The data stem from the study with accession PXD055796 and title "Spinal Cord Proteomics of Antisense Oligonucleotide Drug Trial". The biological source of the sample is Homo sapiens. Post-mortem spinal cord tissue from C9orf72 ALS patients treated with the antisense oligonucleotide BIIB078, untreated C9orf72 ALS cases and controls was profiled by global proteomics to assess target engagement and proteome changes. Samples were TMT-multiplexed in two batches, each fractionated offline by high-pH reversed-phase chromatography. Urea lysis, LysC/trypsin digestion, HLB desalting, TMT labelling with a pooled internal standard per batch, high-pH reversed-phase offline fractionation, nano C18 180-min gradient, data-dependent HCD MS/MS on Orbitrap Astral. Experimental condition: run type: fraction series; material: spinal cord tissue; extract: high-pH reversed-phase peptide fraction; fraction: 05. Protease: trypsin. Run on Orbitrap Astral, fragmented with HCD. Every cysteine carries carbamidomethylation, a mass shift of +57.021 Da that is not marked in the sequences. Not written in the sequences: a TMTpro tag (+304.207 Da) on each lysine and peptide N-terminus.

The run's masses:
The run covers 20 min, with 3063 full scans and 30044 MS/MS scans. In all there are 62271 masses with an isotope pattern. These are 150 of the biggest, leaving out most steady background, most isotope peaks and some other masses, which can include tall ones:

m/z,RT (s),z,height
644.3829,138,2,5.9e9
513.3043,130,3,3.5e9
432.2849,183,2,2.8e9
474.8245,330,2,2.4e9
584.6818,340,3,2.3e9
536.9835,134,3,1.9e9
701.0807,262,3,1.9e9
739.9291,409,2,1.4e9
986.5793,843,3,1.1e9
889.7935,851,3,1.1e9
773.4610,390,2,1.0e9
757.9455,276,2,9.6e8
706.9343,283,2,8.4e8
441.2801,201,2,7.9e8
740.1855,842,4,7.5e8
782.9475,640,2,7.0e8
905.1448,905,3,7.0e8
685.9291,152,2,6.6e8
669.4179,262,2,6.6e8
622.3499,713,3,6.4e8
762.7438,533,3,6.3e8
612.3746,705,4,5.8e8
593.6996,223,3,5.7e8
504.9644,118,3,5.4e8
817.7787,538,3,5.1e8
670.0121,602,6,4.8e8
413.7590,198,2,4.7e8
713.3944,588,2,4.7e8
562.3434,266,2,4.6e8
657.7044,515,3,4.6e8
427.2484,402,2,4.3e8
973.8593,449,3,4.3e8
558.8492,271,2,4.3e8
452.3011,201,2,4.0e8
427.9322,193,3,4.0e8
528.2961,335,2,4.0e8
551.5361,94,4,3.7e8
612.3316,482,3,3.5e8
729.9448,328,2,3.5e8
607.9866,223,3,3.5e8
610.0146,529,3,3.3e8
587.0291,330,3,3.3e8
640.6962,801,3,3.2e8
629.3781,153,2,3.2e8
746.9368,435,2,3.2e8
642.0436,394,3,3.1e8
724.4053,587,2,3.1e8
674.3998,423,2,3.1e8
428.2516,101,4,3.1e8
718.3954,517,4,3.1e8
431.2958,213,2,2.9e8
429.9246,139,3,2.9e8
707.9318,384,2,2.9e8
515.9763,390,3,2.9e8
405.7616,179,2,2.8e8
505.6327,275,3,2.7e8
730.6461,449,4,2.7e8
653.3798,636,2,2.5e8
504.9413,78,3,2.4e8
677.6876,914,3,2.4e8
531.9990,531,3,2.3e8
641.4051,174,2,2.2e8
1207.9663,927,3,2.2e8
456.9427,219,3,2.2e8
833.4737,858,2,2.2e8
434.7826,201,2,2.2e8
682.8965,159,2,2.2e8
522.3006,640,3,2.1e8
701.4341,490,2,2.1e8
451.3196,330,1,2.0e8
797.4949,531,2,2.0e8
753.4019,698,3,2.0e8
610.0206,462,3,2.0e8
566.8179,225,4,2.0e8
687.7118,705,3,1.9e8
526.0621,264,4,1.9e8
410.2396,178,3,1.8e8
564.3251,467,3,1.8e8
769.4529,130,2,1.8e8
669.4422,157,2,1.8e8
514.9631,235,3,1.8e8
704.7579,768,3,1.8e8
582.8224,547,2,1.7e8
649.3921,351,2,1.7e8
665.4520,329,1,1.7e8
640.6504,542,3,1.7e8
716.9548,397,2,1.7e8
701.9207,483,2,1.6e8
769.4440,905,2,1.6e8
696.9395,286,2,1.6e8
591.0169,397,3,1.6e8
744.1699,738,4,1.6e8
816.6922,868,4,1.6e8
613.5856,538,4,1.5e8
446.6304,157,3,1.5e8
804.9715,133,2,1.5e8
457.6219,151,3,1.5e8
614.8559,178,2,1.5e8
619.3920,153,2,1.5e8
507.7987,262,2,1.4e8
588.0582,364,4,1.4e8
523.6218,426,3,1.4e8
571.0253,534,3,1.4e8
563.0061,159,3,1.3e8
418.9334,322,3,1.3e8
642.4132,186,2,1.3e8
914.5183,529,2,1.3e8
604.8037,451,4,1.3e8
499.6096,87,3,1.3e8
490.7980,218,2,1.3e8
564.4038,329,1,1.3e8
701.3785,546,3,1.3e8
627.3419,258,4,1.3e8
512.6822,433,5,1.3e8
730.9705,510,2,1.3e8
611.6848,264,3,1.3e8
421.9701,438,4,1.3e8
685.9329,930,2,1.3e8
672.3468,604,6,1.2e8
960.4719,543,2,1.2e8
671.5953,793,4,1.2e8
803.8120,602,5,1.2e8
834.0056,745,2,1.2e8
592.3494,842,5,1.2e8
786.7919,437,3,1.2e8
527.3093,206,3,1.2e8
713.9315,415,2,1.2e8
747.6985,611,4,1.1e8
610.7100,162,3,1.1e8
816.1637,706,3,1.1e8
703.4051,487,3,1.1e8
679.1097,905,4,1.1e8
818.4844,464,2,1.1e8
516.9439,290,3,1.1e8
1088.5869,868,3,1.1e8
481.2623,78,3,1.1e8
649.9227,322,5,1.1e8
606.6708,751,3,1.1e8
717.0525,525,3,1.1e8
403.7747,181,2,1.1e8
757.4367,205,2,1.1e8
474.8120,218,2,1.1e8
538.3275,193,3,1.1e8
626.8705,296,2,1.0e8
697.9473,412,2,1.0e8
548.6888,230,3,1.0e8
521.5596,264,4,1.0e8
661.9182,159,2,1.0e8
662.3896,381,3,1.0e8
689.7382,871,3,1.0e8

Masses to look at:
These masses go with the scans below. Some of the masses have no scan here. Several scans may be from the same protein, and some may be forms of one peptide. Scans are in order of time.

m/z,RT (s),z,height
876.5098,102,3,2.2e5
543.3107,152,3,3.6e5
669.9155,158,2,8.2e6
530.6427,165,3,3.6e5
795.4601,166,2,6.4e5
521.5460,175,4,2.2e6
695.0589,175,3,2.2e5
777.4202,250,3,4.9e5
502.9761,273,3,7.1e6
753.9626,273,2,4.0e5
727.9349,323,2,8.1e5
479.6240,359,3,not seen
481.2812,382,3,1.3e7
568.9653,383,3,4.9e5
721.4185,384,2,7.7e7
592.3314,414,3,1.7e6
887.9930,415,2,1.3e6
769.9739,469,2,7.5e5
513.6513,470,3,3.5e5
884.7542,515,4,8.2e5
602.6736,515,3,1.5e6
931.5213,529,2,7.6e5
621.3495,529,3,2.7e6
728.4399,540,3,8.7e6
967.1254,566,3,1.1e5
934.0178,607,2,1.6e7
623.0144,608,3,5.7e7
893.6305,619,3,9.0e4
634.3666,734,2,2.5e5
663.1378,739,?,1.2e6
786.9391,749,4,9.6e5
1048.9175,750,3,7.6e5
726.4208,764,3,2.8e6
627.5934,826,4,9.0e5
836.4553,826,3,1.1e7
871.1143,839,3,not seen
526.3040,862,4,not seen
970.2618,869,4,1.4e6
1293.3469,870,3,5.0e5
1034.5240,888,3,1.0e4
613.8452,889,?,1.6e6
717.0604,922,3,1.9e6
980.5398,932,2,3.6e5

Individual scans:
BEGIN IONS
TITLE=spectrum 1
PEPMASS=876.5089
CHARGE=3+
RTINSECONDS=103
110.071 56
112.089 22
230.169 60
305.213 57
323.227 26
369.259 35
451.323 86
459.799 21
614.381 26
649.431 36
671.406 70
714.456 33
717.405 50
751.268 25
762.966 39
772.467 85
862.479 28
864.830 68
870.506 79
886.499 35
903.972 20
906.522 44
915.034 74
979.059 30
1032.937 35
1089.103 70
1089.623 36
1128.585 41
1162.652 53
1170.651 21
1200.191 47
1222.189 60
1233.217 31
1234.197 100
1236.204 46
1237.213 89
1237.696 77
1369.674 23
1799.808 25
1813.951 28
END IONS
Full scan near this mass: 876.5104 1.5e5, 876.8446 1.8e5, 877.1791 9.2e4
Peptide: KKEEDQASQGYK
How sure: 0.99
Ions assigned: 305.213 is intact tag; 369.259 is b1++; 451.323 is y1+; 614.381 is y2+; 671.406 is y3+; 714.456 is b4++; 762.966 is b5-H2O++; 870.506 is precursor-H2O+++; 886.499 is y5+; 906.522 is b8-NH3++; 915.034 is b8++; 979.059 is b9++; 1089.103 is b11++

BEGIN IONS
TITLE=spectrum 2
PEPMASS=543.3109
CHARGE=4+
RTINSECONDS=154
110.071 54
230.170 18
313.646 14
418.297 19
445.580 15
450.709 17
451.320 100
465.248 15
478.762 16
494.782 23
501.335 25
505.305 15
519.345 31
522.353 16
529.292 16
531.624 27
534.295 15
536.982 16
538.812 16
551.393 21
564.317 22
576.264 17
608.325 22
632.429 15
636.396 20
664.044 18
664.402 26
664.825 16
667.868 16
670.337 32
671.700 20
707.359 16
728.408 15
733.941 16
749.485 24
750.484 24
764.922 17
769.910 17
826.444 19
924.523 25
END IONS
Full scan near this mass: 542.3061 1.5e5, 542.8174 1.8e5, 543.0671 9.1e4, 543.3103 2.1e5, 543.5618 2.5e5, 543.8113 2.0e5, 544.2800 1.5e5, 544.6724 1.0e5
Peptide: LTIGEGQQH[Oxidation]HLGGAK
How sure: 0.35
Other contenders: LTIGEGQQHH[Oxidation]LGGAK [0.35]
The peaks do not settle the modification site.
Ions assigned (first sequence): 110.071 is immonium H; 418.297 is b1+; 451.320 is y1+; 501.335 is b2-H2O+; 519.345 is b2+; 522.353 is y2+; 538.812 is precursor-H2O++++; 632.429 is b3+; 636.396 is y4+; 749.485 is y5+; 769.910 is y12++; 826.444 is y13++

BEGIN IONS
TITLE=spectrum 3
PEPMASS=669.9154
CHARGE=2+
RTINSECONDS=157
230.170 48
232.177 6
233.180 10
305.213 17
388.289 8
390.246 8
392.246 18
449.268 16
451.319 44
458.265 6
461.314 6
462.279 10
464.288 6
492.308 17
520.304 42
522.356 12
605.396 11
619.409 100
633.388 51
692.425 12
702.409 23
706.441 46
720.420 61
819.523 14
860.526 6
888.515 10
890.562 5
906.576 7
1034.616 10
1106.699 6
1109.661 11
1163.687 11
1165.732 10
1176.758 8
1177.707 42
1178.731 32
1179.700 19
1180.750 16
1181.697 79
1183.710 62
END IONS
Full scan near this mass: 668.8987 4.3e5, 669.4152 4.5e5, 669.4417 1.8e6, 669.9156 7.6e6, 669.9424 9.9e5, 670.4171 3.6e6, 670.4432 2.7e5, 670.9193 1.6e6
Peptide: SGALSPAK
How sure: 0.99
Ions assigned: 305.213 is intact tag; 392.246 is b1+; 449.268 is b2+; 451.319 is y1+; 492.308 is a3+; 520.304 is b3+; 522.356 is y2+; 605.396 is a4+; 619.409 is y3+; 633.388 is b4+; 692.425 is a5+; 702.409 is b5-H2O+; 706.441 is y4+; 720.420 is b5+; 819.523 is y5+; 888.515 is b7+; 890.562 is y6+

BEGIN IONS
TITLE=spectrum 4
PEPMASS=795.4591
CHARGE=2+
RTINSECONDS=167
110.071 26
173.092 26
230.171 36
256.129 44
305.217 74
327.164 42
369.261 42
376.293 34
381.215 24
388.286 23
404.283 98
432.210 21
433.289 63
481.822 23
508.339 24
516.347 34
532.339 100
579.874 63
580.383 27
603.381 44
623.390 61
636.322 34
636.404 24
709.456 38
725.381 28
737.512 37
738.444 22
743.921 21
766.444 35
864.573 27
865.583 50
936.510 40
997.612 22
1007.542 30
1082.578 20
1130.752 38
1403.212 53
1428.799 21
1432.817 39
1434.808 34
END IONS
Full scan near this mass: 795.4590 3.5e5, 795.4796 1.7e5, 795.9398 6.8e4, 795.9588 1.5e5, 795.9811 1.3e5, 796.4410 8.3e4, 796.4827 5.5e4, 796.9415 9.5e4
Peptide: VQAYSTAGGK
How sure: 0.99
Ions assigned: 305.217 is intact tag; 376.293 is a1+; 404.283 is b1+; 508.339 is y2+; 532.339 is b2+; 603.381 is b3+; 636.404 is y4+; 738.444 is a4+; 766.444 is b4+; 936.510 is b6-H2O+; 1007.542 is b7-H2O+; 1082.578 is b8+

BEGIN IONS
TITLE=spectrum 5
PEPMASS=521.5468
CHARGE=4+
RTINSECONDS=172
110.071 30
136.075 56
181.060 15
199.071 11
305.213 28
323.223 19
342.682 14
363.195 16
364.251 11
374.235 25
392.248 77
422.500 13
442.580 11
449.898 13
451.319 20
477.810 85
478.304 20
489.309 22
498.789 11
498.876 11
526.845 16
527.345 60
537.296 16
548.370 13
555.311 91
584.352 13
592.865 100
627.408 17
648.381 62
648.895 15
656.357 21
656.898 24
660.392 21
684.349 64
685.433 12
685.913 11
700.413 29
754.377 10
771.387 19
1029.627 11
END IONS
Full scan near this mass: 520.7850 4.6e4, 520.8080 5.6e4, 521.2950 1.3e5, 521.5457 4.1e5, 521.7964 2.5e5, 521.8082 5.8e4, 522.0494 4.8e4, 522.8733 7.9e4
Peptide: SYESQMVIRPHK
How sure: 0.99
Ions assigned: 110.071 is immonium H; 136.075 is immonium Y; 305.213 is intact tag; 364.251 is a1+; 392.248 is b1+; 451.319 is y1+; 477.810 is y5++; 527.345 is y6++; 537.296 is b2-H2O+; 555.311 is b2+; 584.352 is y7-NH3++; 592.865 is y7++; 648.381 is y8-NH3++; 656.357 is a3+; 656.898 is y8++; 684.349 is b3+; 685.433 is y3+; 700.413 is y9++; 771.387 is b4+

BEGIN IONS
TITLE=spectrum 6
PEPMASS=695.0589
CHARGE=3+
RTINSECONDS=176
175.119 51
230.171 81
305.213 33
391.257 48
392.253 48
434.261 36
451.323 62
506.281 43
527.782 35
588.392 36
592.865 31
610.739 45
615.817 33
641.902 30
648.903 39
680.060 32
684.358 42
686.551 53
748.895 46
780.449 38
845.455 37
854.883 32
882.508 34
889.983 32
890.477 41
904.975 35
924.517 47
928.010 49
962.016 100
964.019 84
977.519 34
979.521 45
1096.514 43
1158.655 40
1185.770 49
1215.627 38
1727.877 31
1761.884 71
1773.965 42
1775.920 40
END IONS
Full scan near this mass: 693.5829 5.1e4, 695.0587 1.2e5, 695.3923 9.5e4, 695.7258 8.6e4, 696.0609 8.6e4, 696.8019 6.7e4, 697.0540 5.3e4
The same neutral mass as scan 5, in a different charge state and at about the same time. Shared peaks include scan 5's b1+, b3+, y1+ and y7++.
Peptide: SYESQMVIRPHK
How sure: 0.90
Ions assigned: 305.213 is intact tag; 392.253 is b1+; 451.323 is y1+; 592.865 is y7++; 684.358 is b3+

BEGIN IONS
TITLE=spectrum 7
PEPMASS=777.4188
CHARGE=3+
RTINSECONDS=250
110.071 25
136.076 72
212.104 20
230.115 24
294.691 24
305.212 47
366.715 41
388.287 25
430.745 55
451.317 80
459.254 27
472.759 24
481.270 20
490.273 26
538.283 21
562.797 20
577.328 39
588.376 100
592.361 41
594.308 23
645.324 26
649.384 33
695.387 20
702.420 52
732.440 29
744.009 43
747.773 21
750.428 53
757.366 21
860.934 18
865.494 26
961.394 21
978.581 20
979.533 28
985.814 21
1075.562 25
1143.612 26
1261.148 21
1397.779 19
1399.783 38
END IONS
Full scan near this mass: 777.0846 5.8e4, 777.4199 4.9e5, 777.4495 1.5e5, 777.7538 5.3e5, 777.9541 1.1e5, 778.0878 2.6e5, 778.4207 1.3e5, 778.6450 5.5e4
Peptide: SRDGERTVYCNVHK with an M+1 precursor
How sure: 0.55
Ions assigned: 110.071 is immonium H; 136.076 is immonium Y; 294.691 is y2++; 305.212 is intact tag; 451.317 is y1+; 562.797 is y6++; 588.376 is y2+

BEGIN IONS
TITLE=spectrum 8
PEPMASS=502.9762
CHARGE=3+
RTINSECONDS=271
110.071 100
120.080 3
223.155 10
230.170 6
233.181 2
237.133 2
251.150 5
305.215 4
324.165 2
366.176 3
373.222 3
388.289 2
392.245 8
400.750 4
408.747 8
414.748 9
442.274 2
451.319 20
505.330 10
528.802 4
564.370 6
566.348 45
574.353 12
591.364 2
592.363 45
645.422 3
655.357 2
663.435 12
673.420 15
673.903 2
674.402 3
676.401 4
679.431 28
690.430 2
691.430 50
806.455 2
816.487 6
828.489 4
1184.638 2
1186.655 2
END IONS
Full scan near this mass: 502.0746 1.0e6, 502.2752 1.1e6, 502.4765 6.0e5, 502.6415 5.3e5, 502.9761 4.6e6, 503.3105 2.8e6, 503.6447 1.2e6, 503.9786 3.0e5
Peptide: SLSVHIDK
How sure: 0.99
Ions assigned: 110.071 is immonium H; 223.155 is HI-CO internal; 237.133 is VH internal; 251.150 is HI internal; 305.215 is intact tag; 324.165 is SVH internal; 366.176 is HID internal; 392.245 is b1+; 408.747 is y4++; 414.748 is b5++; 451.319 is y1+; 505.330 is b2+; 528.802 is b7++; 564.370 is a3+; 566.348 is y2+; 574.353 is b3-H2O+; 592.363 is b3+; 663.435 is a4+; 673.420 is b4-H2O+; 679.431 is y3+; 691.430 is b4+; 816.487 is y4+; 828.489 is b5+

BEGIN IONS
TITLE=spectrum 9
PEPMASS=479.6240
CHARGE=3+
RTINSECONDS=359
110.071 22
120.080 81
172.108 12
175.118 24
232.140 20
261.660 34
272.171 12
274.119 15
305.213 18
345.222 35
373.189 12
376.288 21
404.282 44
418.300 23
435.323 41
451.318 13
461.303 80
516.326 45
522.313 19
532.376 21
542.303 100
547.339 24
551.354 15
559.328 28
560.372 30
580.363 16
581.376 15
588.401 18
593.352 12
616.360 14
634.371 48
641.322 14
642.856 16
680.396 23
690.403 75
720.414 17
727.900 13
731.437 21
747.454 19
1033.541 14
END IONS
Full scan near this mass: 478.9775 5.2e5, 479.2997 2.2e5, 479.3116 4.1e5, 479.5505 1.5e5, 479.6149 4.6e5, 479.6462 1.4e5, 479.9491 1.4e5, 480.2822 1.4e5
Peptide: LESLPAHLPR
How sure: 0.99
Ions assigned: 110.071 is immonium H; 175.118 is y1+; 261.660 is y4++; 272.171 is y2+; 305.213 is intact tag; 418.300 is b1+; 522.313 is y4+; 547.339 is b2+; 593.352 is y5+; 616.360 is b3-H2O+; 634.371 is b3+; 690.403 is y6+; 747.454 is b4+

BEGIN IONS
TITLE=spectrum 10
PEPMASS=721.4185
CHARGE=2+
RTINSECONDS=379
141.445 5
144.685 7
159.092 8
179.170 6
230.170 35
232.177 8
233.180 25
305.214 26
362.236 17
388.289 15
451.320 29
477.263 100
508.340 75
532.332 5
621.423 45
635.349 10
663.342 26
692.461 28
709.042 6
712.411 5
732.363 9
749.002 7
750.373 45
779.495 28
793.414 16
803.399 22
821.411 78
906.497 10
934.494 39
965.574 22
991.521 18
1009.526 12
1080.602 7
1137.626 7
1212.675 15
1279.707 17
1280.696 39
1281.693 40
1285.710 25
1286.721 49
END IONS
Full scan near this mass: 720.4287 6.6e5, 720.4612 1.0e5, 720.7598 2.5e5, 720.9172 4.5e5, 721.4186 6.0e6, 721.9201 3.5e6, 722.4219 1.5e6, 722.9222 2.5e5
Peptide: GDWSALGK
How sure: 0.99
Ions assigned: 159.092 is immonium W; 305.214 is intact tag; 362.236 is b1+; 451.320 is y1+; 477.263 is b2+; 508.340 is y2+; 621.423 is y3+; 635.349 is a3+; 663.342 is b3+; 692.461 is y4+; 712.411 is precursor-H2O++; 732.363 is b4-H2O+; 750.373 is b4+; 779.495 is y5+; 793.414 is a5+; 803.399 is b5-H2O+; 821.411 is b5+; 906.497 is a6+; 934.494 is b6+; 965.574 is y6+; 991.521 is b7+; 1080.602 is y7+

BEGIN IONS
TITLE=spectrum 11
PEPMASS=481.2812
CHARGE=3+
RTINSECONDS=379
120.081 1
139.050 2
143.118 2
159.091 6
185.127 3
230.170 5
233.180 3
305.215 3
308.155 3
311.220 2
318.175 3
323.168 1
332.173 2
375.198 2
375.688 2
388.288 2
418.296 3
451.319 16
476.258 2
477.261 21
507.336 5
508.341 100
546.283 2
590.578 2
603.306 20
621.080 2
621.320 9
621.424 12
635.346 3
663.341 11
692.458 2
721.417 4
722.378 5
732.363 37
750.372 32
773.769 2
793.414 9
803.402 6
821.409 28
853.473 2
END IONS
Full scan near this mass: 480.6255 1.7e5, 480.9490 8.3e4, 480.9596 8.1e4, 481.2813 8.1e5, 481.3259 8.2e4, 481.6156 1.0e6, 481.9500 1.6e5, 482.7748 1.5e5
The same neutral mass as scan 10, at another charge and at about the same time. Recurring here: that scan's b2+, b3+, b4+, b5+, y1+, y2+, y3+ and y4+.
Peptide: GDWSALGK
How sure: 0.99
Ions assigned: 159.091 is immonium W; 185.127 is AL internal; 305.215 is intact tag; 311.220 is y3++; 451.319 is y1+; 477.261 is b2+; 508.341 is y2+; 621.424 is y3+; 635.346 is a3+; 663.341 is b3+; 692.458 is y4+; 721.417 is precursor++; 722.378 is a4+; 732.363 is b4-H2O+; 750.372 is b4+; 793.414 is a5+; 803.402 is b5-H2O+; 821.409 is b5+

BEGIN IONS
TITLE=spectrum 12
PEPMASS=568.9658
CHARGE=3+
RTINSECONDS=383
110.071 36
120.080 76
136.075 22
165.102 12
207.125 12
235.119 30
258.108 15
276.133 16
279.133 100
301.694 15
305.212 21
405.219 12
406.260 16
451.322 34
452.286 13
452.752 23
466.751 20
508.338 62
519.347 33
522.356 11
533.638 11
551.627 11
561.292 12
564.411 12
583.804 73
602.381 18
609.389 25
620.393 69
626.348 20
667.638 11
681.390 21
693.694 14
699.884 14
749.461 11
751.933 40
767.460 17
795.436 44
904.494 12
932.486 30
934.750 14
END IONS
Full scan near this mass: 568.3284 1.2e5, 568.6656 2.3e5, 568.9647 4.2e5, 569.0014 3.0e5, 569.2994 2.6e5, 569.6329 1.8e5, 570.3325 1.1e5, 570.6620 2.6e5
Peptide: FQTNHPHIFPY
How sure: 0.98
Ions assigned: 110.071 is immonium H; 120.080 is immonium F; 136.075 is immonium Y; 207.125 is HP-CO internal; 235.119 is HP internal; 279.133 is y2+; 305.212 is intact tag; 452.286 is b1+; 466.751 is b5++; 583.804 is b7++; 681.390 is b3+; 795.436 is b4+; 904.494 is a5+; 932.486 is b5+

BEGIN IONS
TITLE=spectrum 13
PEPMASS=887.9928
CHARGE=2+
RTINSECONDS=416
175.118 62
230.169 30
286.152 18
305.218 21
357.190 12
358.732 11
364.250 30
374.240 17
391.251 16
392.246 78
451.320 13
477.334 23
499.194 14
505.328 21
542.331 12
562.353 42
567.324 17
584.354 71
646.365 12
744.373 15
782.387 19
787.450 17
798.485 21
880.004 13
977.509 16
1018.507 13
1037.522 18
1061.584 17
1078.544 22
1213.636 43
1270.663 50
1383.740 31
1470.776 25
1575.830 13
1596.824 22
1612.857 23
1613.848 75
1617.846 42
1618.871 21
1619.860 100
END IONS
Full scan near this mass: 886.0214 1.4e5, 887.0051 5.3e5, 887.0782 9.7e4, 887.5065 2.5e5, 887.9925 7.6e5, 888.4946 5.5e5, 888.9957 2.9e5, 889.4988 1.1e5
Peptide: SLGPGTCTLPLAQR
How sure: 0.99
Ions assigned: 175.118 is y1+; 286.152 is y2-NH3+; 357.190 is y3-NH3+; 364.250 is a1+; 392.246 is b1+; 477.334 is a2+; 505.328 is b2+; 562.353 is b3+; 567.324 is y5-NH3+; 584.354 is y5+; 798.485 is y7+; 977.509 is b7+; 1078.544 is b8+; 1213.636 is y11+; 1270.663 is y12+; 1383.740 is y13+

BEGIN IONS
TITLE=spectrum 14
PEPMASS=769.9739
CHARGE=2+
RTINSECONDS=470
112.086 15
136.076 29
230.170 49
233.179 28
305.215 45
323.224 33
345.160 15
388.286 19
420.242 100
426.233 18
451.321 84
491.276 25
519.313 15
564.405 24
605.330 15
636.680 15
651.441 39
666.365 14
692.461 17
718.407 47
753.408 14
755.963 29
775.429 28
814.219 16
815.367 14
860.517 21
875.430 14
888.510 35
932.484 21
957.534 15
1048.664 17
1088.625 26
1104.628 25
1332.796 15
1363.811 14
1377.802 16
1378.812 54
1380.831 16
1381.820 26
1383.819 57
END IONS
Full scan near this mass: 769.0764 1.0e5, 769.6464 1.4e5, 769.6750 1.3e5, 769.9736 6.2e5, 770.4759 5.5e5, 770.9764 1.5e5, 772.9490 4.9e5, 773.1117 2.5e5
Peptide: DAGGLGISIK
How sure: 0.99
Ions assigned: 305.215 is intact tag; 420.242 is b1+; 451.321 is y1+; 491.276 is b2+; 564.405 is y2+; 605.330 is b4+; 651.441 is y3+; 718.407 is b5+; 775.429 is b6+; 860.517 is a7+; 888.510 is b7+; 957.534 is b8-H2O+; 1048.664 is y8+; 1088.625 is b9+

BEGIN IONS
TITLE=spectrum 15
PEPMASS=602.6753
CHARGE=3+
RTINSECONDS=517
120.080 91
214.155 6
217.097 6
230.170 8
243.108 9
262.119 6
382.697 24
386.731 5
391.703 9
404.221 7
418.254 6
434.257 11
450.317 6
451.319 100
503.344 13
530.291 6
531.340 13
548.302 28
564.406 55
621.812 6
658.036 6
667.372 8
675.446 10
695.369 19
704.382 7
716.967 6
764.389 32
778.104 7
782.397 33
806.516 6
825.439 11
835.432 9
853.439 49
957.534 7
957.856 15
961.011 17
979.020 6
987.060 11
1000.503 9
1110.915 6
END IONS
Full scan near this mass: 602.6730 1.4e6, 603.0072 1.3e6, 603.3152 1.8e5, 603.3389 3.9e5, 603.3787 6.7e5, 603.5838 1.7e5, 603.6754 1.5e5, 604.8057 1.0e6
Peptide: EGGFSAFNQLK
How sure: 0.99
Ions assigned: 120.080 is immonium F; 243.108 is NQ internal; 262.119 is FN internal; 434.257 is b1+; 451.319 is y1+; 530.291 is b3-H2O+; 548.302 is b3+; 564.406 is y2+; 667.372 is a4+; 675.446 is y3-NH3+; 695.369 is b4+; 764.389 is b5-H2O+; 782.397 is b5+; 806.516 is y4+; 825.439 is a6+; 835.432 is b6-H2O+; 853.439 is b6+; 1000.503 is b7+

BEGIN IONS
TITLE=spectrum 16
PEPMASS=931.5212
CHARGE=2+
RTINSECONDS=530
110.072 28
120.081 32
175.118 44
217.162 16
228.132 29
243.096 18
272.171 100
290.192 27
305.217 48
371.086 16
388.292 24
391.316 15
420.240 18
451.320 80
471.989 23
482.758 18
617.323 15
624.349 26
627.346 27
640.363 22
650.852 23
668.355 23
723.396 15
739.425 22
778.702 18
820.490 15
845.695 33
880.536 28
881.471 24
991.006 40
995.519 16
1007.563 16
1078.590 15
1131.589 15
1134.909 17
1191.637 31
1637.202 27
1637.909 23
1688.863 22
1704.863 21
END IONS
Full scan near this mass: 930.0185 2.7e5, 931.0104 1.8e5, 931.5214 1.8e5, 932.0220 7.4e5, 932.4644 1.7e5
Peptide: DFTVNTVAGAMK
How sure: 0.90
Ions assigned: 120.081 is immonium F; 228.132 is VAG internal; 305.217 is intact tag; 420.240 is b1+; 451.320 is y1+; 640.363 is a3+; 668.355 is b3+; 880.536 is y6+; 881.471 is b5+; 1078.590 is y8-NH3+; 1191.637 is b9-H2O+

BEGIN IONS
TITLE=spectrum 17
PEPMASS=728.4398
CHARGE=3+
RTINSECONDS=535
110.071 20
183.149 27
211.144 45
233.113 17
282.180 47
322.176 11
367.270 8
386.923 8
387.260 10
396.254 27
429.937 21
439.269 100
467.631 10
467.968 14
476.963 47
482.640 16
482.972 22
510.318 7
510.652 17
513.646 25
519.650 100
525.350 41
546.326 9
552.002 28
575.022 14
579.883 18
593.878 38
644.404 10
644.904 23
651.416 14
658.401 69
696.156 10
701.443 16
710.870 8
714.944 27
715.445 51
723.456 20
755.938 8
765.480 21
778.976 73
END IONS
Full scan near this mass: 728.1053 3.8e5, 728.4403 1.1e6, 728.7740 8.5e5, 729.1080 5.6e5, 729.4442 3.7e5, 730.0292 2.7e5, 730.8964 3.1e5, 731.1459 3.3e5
Peptide: KLAAGHELQPLAIVD
How sure: 0.80
Ions assigned: 110.071 is immonium H; 233.113 is y2+; 282.180 is PLA internal; 525.350 is b5++; 593.878 is b6++; 658.401 is b7++; 714.944 is b8++; 778.976 is b9++

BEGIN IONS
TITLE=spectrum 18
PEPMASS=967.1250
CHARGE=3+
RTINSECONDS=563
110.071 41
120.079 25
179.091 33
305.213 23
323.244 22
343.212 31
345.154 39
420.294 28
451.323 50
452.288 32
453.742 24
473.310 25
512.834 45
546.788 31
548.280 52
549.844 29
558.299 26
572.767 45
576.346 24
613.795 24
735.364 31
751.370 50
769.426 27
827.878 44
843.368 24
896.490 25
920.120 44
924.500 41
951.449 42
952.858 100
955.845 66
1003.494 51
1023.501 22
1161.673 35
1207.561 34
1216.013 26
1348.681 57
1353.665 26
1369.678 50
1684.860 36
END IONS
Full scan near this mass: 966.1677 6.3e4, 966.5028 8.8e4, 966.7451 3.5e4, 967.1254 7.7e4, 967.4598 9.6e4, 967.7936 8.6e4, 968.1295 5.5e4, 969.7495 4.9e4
Peptide: FFTSHNGMQFSTWDNDNDK
How sure: 0.90
Ions assigned: 110.071 is immonium H; 120.079 is immonium F; 451.323 is y1+; 452.288 is b1+; 453.742 is b5-H2O++; 548.280 is b7++; 613.795 is b8++; 751.370 is b10++; 769.426 is b4-H2O+; 924.500 is b5+; 1216.013 is b18-H2O++

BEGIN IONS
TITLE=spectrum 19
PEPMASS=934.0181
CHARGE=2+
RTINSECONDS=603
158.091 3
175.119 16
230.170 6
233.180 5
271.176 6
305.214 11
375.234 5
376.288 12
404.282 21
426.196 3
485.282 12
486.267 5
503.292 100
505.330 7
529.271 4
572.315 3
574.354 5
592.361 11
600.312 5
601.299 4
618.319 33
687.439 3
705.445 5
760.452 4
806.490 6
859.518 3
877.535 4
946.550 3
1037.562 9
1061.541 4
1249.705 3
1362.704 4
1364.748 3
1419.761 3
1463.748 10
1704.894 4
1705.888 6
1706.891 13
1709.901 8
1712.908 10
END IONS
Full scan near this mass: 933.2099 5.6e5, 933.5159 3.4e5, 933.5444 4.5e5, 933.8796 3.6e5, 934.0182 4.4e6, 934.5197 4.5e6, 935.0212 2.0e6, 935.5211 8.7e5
Peptide: VTSLTACLVDQSLR
How sure: 0.99
Ions assigned: 158.091 is y1-NH3+; 175.119 is y1+; 271.176 is y2-NH3+; 305.214 is intact tag; 375.234 is y3+; 376.288 is a1+; 404.282 is b1+; 485.282 is y4-H2O+; 486.267 is y4-NH3+; 503.292 is y4+; 505.330 is b2+; 574.354 is b3-H2O+; 592.361 is b3+; 600.312 is y5-H2O+; 618.319 is y5+; 687.439 is b4-H2O+; 705.445 is b4+; 806.490 is b5+; 859.518 is b6-H2O+; 877.535 is b6+; 1037.562 is b7+; 1061.541 is y9+; 1249.705 is b9+; 1362.704 is y12+; 1364.748 is b10+; 1463.748 is y13+

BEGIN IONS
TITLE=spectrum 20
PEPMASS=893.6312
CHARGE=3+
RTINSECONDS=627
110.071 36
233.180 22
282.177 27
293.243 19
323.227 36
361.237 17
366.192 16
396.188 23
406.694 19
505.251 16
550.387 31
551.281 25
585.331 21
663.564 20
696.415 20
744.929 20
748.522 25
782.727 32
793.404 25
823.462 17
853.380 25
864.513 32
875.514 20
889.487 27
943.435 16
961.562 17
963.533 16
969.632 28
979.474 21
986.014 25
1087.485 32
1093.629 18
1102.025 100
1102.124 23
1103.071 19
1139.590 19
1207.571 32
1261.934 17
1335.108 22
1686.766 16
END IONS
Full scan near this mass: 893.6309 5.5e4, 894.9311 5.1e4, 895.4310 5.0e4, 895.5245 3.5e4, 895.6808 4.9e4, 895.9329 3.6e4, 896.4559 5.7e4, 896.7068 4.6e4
Peptide: no confident match

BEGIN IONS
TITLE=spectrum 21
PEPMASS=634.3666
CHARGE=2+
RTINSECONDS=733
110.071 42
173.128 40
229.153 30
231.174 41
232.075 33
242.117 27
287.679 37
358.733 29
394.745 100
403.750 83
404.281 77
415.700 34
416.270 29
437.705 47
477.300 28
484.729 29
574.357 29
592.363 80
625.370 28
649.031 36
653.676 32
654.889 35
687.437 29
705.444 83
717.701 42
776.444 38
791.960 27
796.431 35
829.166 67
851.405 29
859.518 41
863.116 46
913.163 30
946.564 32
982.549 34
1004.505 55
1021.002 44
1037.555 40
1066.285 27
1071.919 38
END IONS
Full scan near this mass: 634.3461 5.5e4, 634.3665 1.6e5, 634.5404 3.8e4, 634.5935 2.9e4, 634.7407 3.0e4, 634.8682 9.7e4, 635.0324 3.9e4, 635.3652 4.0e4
Compared with scan 19, the neutral mass is about 599.30 Da lighter. Shared peaks include that scan's b1+, b3+, b4+ and b7+.
Peptide: VTSLTACLV
How sure: 0.98
Ions assigned: 231.174 is y2+; 404.281 is b1+; 574.357 is b3-H2O+; 592.363 is b3+; 625.370 is precursor-H2O++; 687.437 is b4-H2O+; 705.444 is b4+; 859.518 is b6-H2O+; 1037.555 is b7+

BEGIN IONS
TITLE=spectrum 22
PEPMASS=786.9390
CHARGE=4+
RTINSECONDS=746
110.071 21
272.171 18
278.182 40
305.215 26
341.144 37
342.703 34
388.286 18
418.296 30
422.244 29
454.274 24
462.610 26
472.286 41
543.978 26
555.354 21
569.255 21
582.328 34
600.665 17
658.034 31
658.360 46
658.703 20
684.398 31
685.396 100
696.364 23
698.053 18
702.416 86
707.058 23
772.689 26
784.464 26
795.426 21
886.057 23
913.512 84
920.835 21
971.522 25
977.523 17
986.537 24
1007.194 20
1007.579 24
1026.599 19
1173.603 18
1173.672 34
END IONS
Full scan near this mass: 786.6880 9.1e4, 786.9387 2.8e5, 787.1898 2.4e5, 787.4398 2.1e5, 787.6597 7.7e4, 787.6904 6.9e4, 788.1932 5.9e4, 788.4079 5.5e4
Peptide: LHEWTKPENLDFIEVNVSLPR
How sure: 0.99
Ions assigned: 110.071 is immonium H; 272.171 is y2+; 278.182 is b2++; 305.215 is intact tag; 341.144 is PEN internal; 342.703 is b3++; 418.296 is b1+; 454.274 is y4-H2O+; 472.286 is y4+; 543.978 is b8+++; 555.354 is b2+; 569.255 is PENLD internal; 658.034 is b11+++; 684.398 is b3+; 685.396 is y6+; 702.416 is b6++; 707.058 is b12+++; 784.464 is y7+; 913.512 is y8+; 920.835 is b18+++; 971.522 is b5+; 977.523 is b11-H2O++; 986.537 is b11++; 1026.599 is y9+; 1173.672 is y10+

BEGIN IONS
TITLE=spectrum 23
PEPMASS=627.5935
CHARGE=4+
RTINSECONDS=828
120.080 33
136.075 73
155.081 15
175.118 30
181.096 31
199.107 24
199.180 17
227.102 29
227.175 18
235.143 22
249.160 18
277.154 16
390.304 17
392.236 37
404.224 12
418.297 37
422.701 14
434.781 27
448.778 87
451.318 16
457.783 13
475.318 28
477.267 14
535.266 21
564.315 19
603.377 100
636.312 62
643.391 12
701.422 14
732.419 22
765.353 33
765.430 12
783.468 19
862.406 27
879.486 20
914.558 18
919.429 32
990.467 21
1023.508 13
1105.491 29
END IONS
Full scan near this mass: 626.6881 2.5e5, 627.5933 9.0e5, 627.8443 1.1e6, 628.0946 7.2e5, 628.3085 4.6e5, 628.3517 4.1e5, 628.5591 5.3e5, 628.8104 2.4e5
Peptide: IGQPTLLLYVDAGPETMTQR
How sure: 0.99
Ions assigned: 136.075 is immonium Y; 155.081 is GP internal; 175.118 is y1+; 181.096 is PT-H2O internal; 199.107 is PT internal; 199.180 is LL-CO internal; 227.102 is PE internal; 227.175 is LL internal; 249.160 is LY-CO internal; 277.154 is LY internal; 390.304 is a1+; 404.224 is y3+; 418.297 is b1+; 422.701 is y7-H2O++; 475.318 is b2+; 535.266 is y4+; 603.377 is b3+; 636.312 is y5+; 701.422 is PTLLLY internal; 765.353 is y6+; 783.468 is b5-H2O+; 862.406 is y7+; 914.558 is b6+; 919.429 is y8+; 990.467 is y9+; 1105.491 is y10+

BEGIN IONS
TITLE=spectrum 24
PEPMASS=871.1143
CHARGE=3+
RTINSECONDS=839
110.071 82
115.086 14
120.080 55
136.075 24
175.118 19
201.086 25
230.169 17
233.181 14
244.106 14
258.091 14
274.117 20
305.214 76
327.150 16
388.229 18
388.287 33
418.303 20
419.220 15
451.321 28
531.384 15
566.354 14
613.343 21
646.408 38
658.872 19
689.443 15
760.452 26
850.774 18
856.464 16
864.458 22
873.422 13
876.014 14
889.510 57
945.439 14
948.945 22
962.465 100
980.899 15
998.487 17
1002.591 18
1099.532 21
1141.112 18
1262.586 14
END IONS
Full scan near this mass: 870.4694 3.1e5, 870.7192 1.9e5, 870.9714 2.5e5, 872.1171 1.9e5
Peptide: LIDWGLAEFYHPGQEYNVR
How sure: 0.99
Ions assigned: 110.071 is immonium H; 120.080 is immonium F; 136.075 is immonium Y; 175.118 is y1+; 201.086 is AE internal; 244.106 is WG internal; 305.214 is intact tag; 388.229 is y3+; 418.303 is b1+; 531.384 is b2+; 646.408 is b3+; 889.510 is b5+; 945.439 is y8-NH3+; 962.465 is y8+; 1002.591 is b6+; 1099.532 is y9+; 1262.586 is y10+

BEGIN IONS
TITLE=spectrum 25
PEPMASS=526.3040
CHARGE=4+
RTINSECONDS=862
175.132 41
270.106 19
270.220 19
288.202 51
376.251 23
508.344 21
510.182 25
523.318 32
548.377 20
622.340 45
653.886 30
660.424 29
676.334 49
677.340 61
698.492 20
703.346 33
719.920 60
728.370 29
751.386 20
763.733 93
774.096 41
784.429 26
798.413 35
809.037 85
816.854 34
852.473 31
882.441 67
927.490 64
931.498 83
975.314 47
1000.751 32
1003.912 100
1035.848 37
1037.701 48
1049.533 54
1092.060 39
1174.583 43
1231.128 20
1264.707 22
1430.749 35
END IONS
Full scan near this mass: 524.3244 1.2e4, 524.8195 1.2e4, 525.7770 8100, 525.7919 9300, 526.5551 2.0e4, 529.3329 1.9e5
Peptide: unassigned

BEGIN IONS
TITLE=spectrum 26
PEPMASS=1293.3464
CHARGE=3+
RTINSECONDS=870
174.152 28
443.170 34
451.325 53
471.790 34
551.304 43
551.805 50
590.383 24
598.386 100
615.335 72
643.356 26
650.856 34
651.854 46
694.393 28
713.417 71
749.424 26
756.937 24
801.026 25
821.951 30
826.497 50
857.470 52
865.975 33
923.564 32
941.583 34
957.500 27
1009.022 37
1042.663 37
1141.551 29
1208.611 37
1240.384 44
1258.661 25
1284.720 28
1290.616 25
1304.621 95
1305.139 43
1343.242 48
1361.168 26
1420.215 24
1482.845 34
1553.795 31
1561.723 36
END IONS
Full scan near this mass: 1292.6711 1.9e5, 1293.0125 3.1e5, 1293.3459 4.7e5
Peptide: TALLTHCQALTQACGYTEAETIVNVLDFK with an M+2 precursor
How sure: 0.85
Ions assigned: 451.325 is y1+; 551.304 is b7++; 551.805 is b7++ isotope; 590.383 is b3+; 598.386 is y2+; 615.335 is b8++; 650.856 is b9++; 713.417 is y3+; 821.951 is b12++; 826.497 is y4+; 857.470 is b13++; 923.564 is b6-H2O+; 941.583 is b6+; 1304.621 is b21-NH3++; 1361.168 is b22-NH3++

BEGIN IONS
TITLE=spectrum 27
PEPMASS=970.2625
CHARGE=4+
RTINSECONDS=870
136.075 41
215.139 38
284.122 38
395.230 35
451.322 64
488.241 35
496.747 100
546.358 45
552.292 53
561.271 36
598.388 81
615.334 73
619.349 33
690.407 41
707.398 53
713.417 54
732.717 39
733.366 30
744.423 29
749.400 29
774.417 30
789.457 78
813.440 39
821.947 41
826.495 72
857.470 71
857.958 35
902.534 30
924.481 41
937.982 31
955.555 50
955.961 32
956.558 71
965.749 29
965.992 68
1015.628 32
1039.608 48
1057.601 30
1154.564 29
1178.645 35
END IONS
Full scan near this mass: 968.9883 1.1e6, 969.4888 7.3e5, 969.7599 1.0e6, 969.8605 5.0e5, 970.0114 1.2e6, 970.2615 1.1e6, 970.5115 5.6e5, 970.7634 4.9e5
Peptide: TALLTHCQALTQACGYTEAETIVNVLDFK with an M+2 precursor
How sure: 0.90
Ions assigned: 136.075 is immonium Y; 451.322 is y1+; 598.388 is y2+; 615.334 is b8++; 707.398 is b10++; 713.417 is y3+; 749.400 is b11-NH3++; 813.440 is b12-NH3++; 821.947 is b12++; 826.495 is y4+; 857.470 is b13++; 965.992 is b15++; 1039.608 is y6+

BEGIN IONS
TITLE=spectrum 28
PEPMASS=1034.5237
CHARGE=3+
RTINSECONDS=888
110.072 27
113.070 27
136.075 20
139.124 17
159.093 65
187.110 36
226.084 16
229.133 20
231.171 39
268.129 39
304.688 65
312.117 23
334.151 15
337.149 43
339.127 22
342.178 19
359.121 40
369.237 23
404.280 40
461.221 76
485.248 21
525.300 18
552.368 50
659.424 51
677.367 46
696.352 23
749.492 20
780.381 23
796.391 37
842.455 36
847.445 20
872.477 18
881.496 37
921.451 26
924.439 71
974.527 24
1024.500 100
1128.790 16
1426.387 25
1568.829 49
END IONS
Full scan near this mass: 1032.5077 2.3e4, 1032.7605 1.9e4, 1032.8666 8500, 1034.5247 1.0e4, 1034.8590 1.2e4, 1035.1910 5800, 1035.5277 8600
Peptide: VFGTYTDVTPRQ[Deamidated]FFNVQLDTEYR
How sure: 0.20
Other contenders: VFGTYTDVTPRQFFN[Deamidated]VQLDTEYR [0.20]; VFGTYTDVTPRQFFNVQ[Deamidated]LDTEYR [0.10]
Ions assigned (first sequence): 136.075 is immonium Y; 404.280 is b1+; 796.391 is y6+; 872.477 is b5+; 924.439 is y7+

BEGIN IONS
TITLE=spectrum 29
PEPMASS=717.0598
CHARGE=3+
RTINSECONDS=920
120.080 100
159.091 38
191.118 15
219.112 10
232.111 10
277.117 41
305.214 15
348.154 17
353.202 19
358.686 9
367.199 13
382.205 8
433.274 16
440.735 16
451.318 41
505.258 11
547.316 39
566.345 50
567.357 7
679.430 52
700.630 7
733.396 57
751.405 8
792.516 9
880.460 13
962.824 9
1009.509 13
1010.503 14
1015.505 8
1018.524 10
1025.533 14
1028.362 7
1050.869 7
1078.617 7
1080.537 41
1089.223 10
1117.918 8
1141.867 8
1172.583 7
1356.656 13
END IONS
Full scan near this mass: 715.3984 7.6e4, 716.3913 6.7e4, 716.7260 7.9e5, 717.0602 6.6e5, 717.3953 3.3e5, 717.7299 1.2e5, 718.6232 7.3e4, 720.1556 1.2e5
Peptide: QNWFEAFEILDK with an M+1 precursor
How sure: 0.99
Ions assigned: 120.080 is immonium F; 159.091 is immonium W; 191.118 is AF-CO internal; 219.112 is AF internal; 277.117 is FE internal; 305.214 is intact tag; 348.154 is FEA internal; 433.274 is b1+; 451.318 is y1+; 547.316 is b2+; 566.345 is y2+; 679.430 is y3+; 733.396 is b3+; 792.516 is y4+; 880.460 is b4+; 1009.509 is b5+; 1080.537 is b6+; 1356.656 is b8+

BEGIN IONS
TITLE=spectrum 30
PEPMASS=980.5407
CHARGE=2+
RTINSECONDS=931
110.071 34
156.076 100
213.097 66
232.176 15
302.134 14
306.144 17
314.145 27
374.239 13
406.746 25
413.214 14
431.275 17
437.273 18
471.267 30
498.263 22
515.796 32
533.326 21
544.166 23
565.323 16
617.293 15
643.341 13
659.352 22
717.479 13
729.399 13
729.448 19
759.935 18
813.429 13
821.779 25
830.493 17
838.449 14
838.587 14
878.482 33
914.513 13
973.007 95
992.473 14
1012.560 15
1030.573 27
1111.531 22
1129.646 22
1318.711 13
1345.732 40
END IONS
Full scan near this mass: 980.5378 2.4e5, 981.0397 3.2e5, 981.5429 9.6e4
Peptide: DLPVTEAVFSALVTGH
How sure: 0.99
Ions assigned: 110.071 is immonium H; 156.076 is y1+; 213.097 is y2+; 302.134 is TEA internal; 306.144 is FSA internal; 314.145 is y3+; 413.214 is y4+; 533.326 is b2+; 729.448 is b4+; 813.429 is y8-H2O+; 830.493 is b5+; 1012.560 is b7-H2O+; 1030.573 is b7+; 1129.646 is b8+; 1345.732 is b10-H2O+

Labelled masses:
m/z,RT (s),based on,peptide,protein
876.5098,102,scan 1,KKEEDQASQGYK,ARHGAP35
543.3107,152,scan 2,LTIGEGQQH[Oxidation]HLGGAK (only a guess),"FGG, if the peptide is right"
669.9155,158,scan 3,SGALSPAK,GJA1
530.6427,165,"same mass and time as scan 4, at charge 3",VQAYSTAGGK,GJA1
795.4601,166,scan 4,VQAYSTAGGK,GJA1
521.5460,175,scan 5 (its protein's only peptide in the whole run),SYESQMVIRPHK,STARD7 (rests on one peptide)
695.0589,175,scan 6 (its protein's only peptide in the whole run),SYESQMVIRPHK,STARD7 (rests on one peptide)
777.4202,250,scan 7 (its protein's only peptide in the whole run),SRDGERTVYCNVHK with an M+1 precursor (uncertain),"TRIM28, if the peptide is right (rests on one peptide)"
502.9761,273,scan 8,SLSVHIDK,SNTA1
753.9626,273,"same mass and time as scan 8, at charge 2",SLSVHIDK,SNTA1
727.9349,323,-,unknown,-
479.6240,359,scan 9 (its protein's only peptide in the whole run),LESLPAHLPR,OMG (rests on one peptide)
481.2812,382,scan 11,GDWSALGK,GJA1
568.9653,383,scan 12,FQTNHPHIFPY,PANK4
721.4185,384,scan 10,GDWSALGK,GJA1
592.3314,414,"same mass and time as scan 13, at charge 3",SLGPGTCTLPLAQR,LTBP2
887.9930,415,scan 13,SLGPGTCTLPLAQR,LTBP2
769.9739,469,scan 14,DAGGLGISIK,SNTA1
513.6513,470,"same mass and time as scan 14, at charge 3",DAGGLGISIK,SNTA1
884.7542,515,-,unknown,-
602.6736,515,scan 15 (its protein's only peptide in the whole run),EGGFSAFNQLK,SPG7 (rests on one peptide)
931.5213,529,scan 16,DFTVNTVAGAMK,ARHGAP35
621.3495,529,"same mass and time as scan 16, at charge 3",DFTVNTVAGAMK,ARHGAP35
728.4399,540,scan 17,KLAAGHELQPLAIVD (uncertain),"GJA1, if the peptide is right"
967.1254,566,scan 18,FFTSHNGMQFSTWDNDNDK,FGG
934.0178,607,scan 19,VTSLTACLVDQSLR,THY1
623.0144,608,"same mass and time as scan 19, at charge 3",VTSLTACLVDQSLR,THY1
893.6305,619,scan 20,unknown,-
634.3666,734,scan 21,VTSLTACLV,THY1
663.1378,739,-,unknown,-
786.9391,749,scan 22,LHEWTKPENLDFIEVNVSLPR,SERPINB1
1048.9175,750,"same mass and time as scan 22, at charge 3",LHEWTKPENLDFIEVNVSLPR,SERPINB1
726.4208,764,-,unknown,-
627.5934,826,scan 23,IGQPTLLLYVDAGPETMTQR,AK1
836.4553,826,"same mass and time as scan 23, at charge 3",IGQPTLLLYVDAGPETMTQR,AK1
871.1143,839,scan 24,LIDWGLAEFYHPGQEYNVR,CSNK2A1 (or a close relative)
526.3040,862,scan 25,unknown,-
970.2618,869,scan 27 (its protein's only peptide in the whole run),TALLTHCQALTQACGYTEAETIVNVLDFK with an M+2 precursor,DIP2C (rests on one peptide)
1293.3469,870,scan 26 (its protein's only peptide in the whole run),TALLTHCQALTQACGYTEAETIVNVLDFK with an M+2 precursor,DIP2C (rests on one peptide)
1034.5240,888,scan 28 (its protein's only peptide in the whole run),VFGTYTDVTPRQ[Deamidated]FFNVQLDTEYR (only a guess),"STARD7, if the peptide is right (rests on one peptide)"
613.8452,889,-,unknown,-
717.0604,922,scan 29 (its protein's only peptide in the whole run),QNWFEAFEILDK with an M+1 precursor,CPVL (rests on one peptide)
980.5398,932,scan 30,DLPVTEAVFSALVTGH,LRPPRC

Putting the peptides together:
- Scans 1 and 16: 2 peptides of Rho GTPase-activating protein 35 (ARHGAP35, Q9NRY4). These scans cover residues 1188-1199 and 1311-1322 of its 1499 residues.
- Scans 3, 4, 10 and 11: 3 peptides of Gap junction alpha-1 protein (GJA1, P17302). These scans cover residues 2-9, 14-23 and 251-258 of its 382 residues. Scan 17 may belong here too.
- Scans 8 and 14: 2 peptides of Alpha-1-syntrophin (SNTA1, Q13424). These scans cover residues 94-103 and 422-429 of its 505 residues.
- Scans 19 and 21: 2 peptides of Thy-1 membrane glycoprotein (THY1, P04216). These scans cover residues 22-35 of its 161 residues.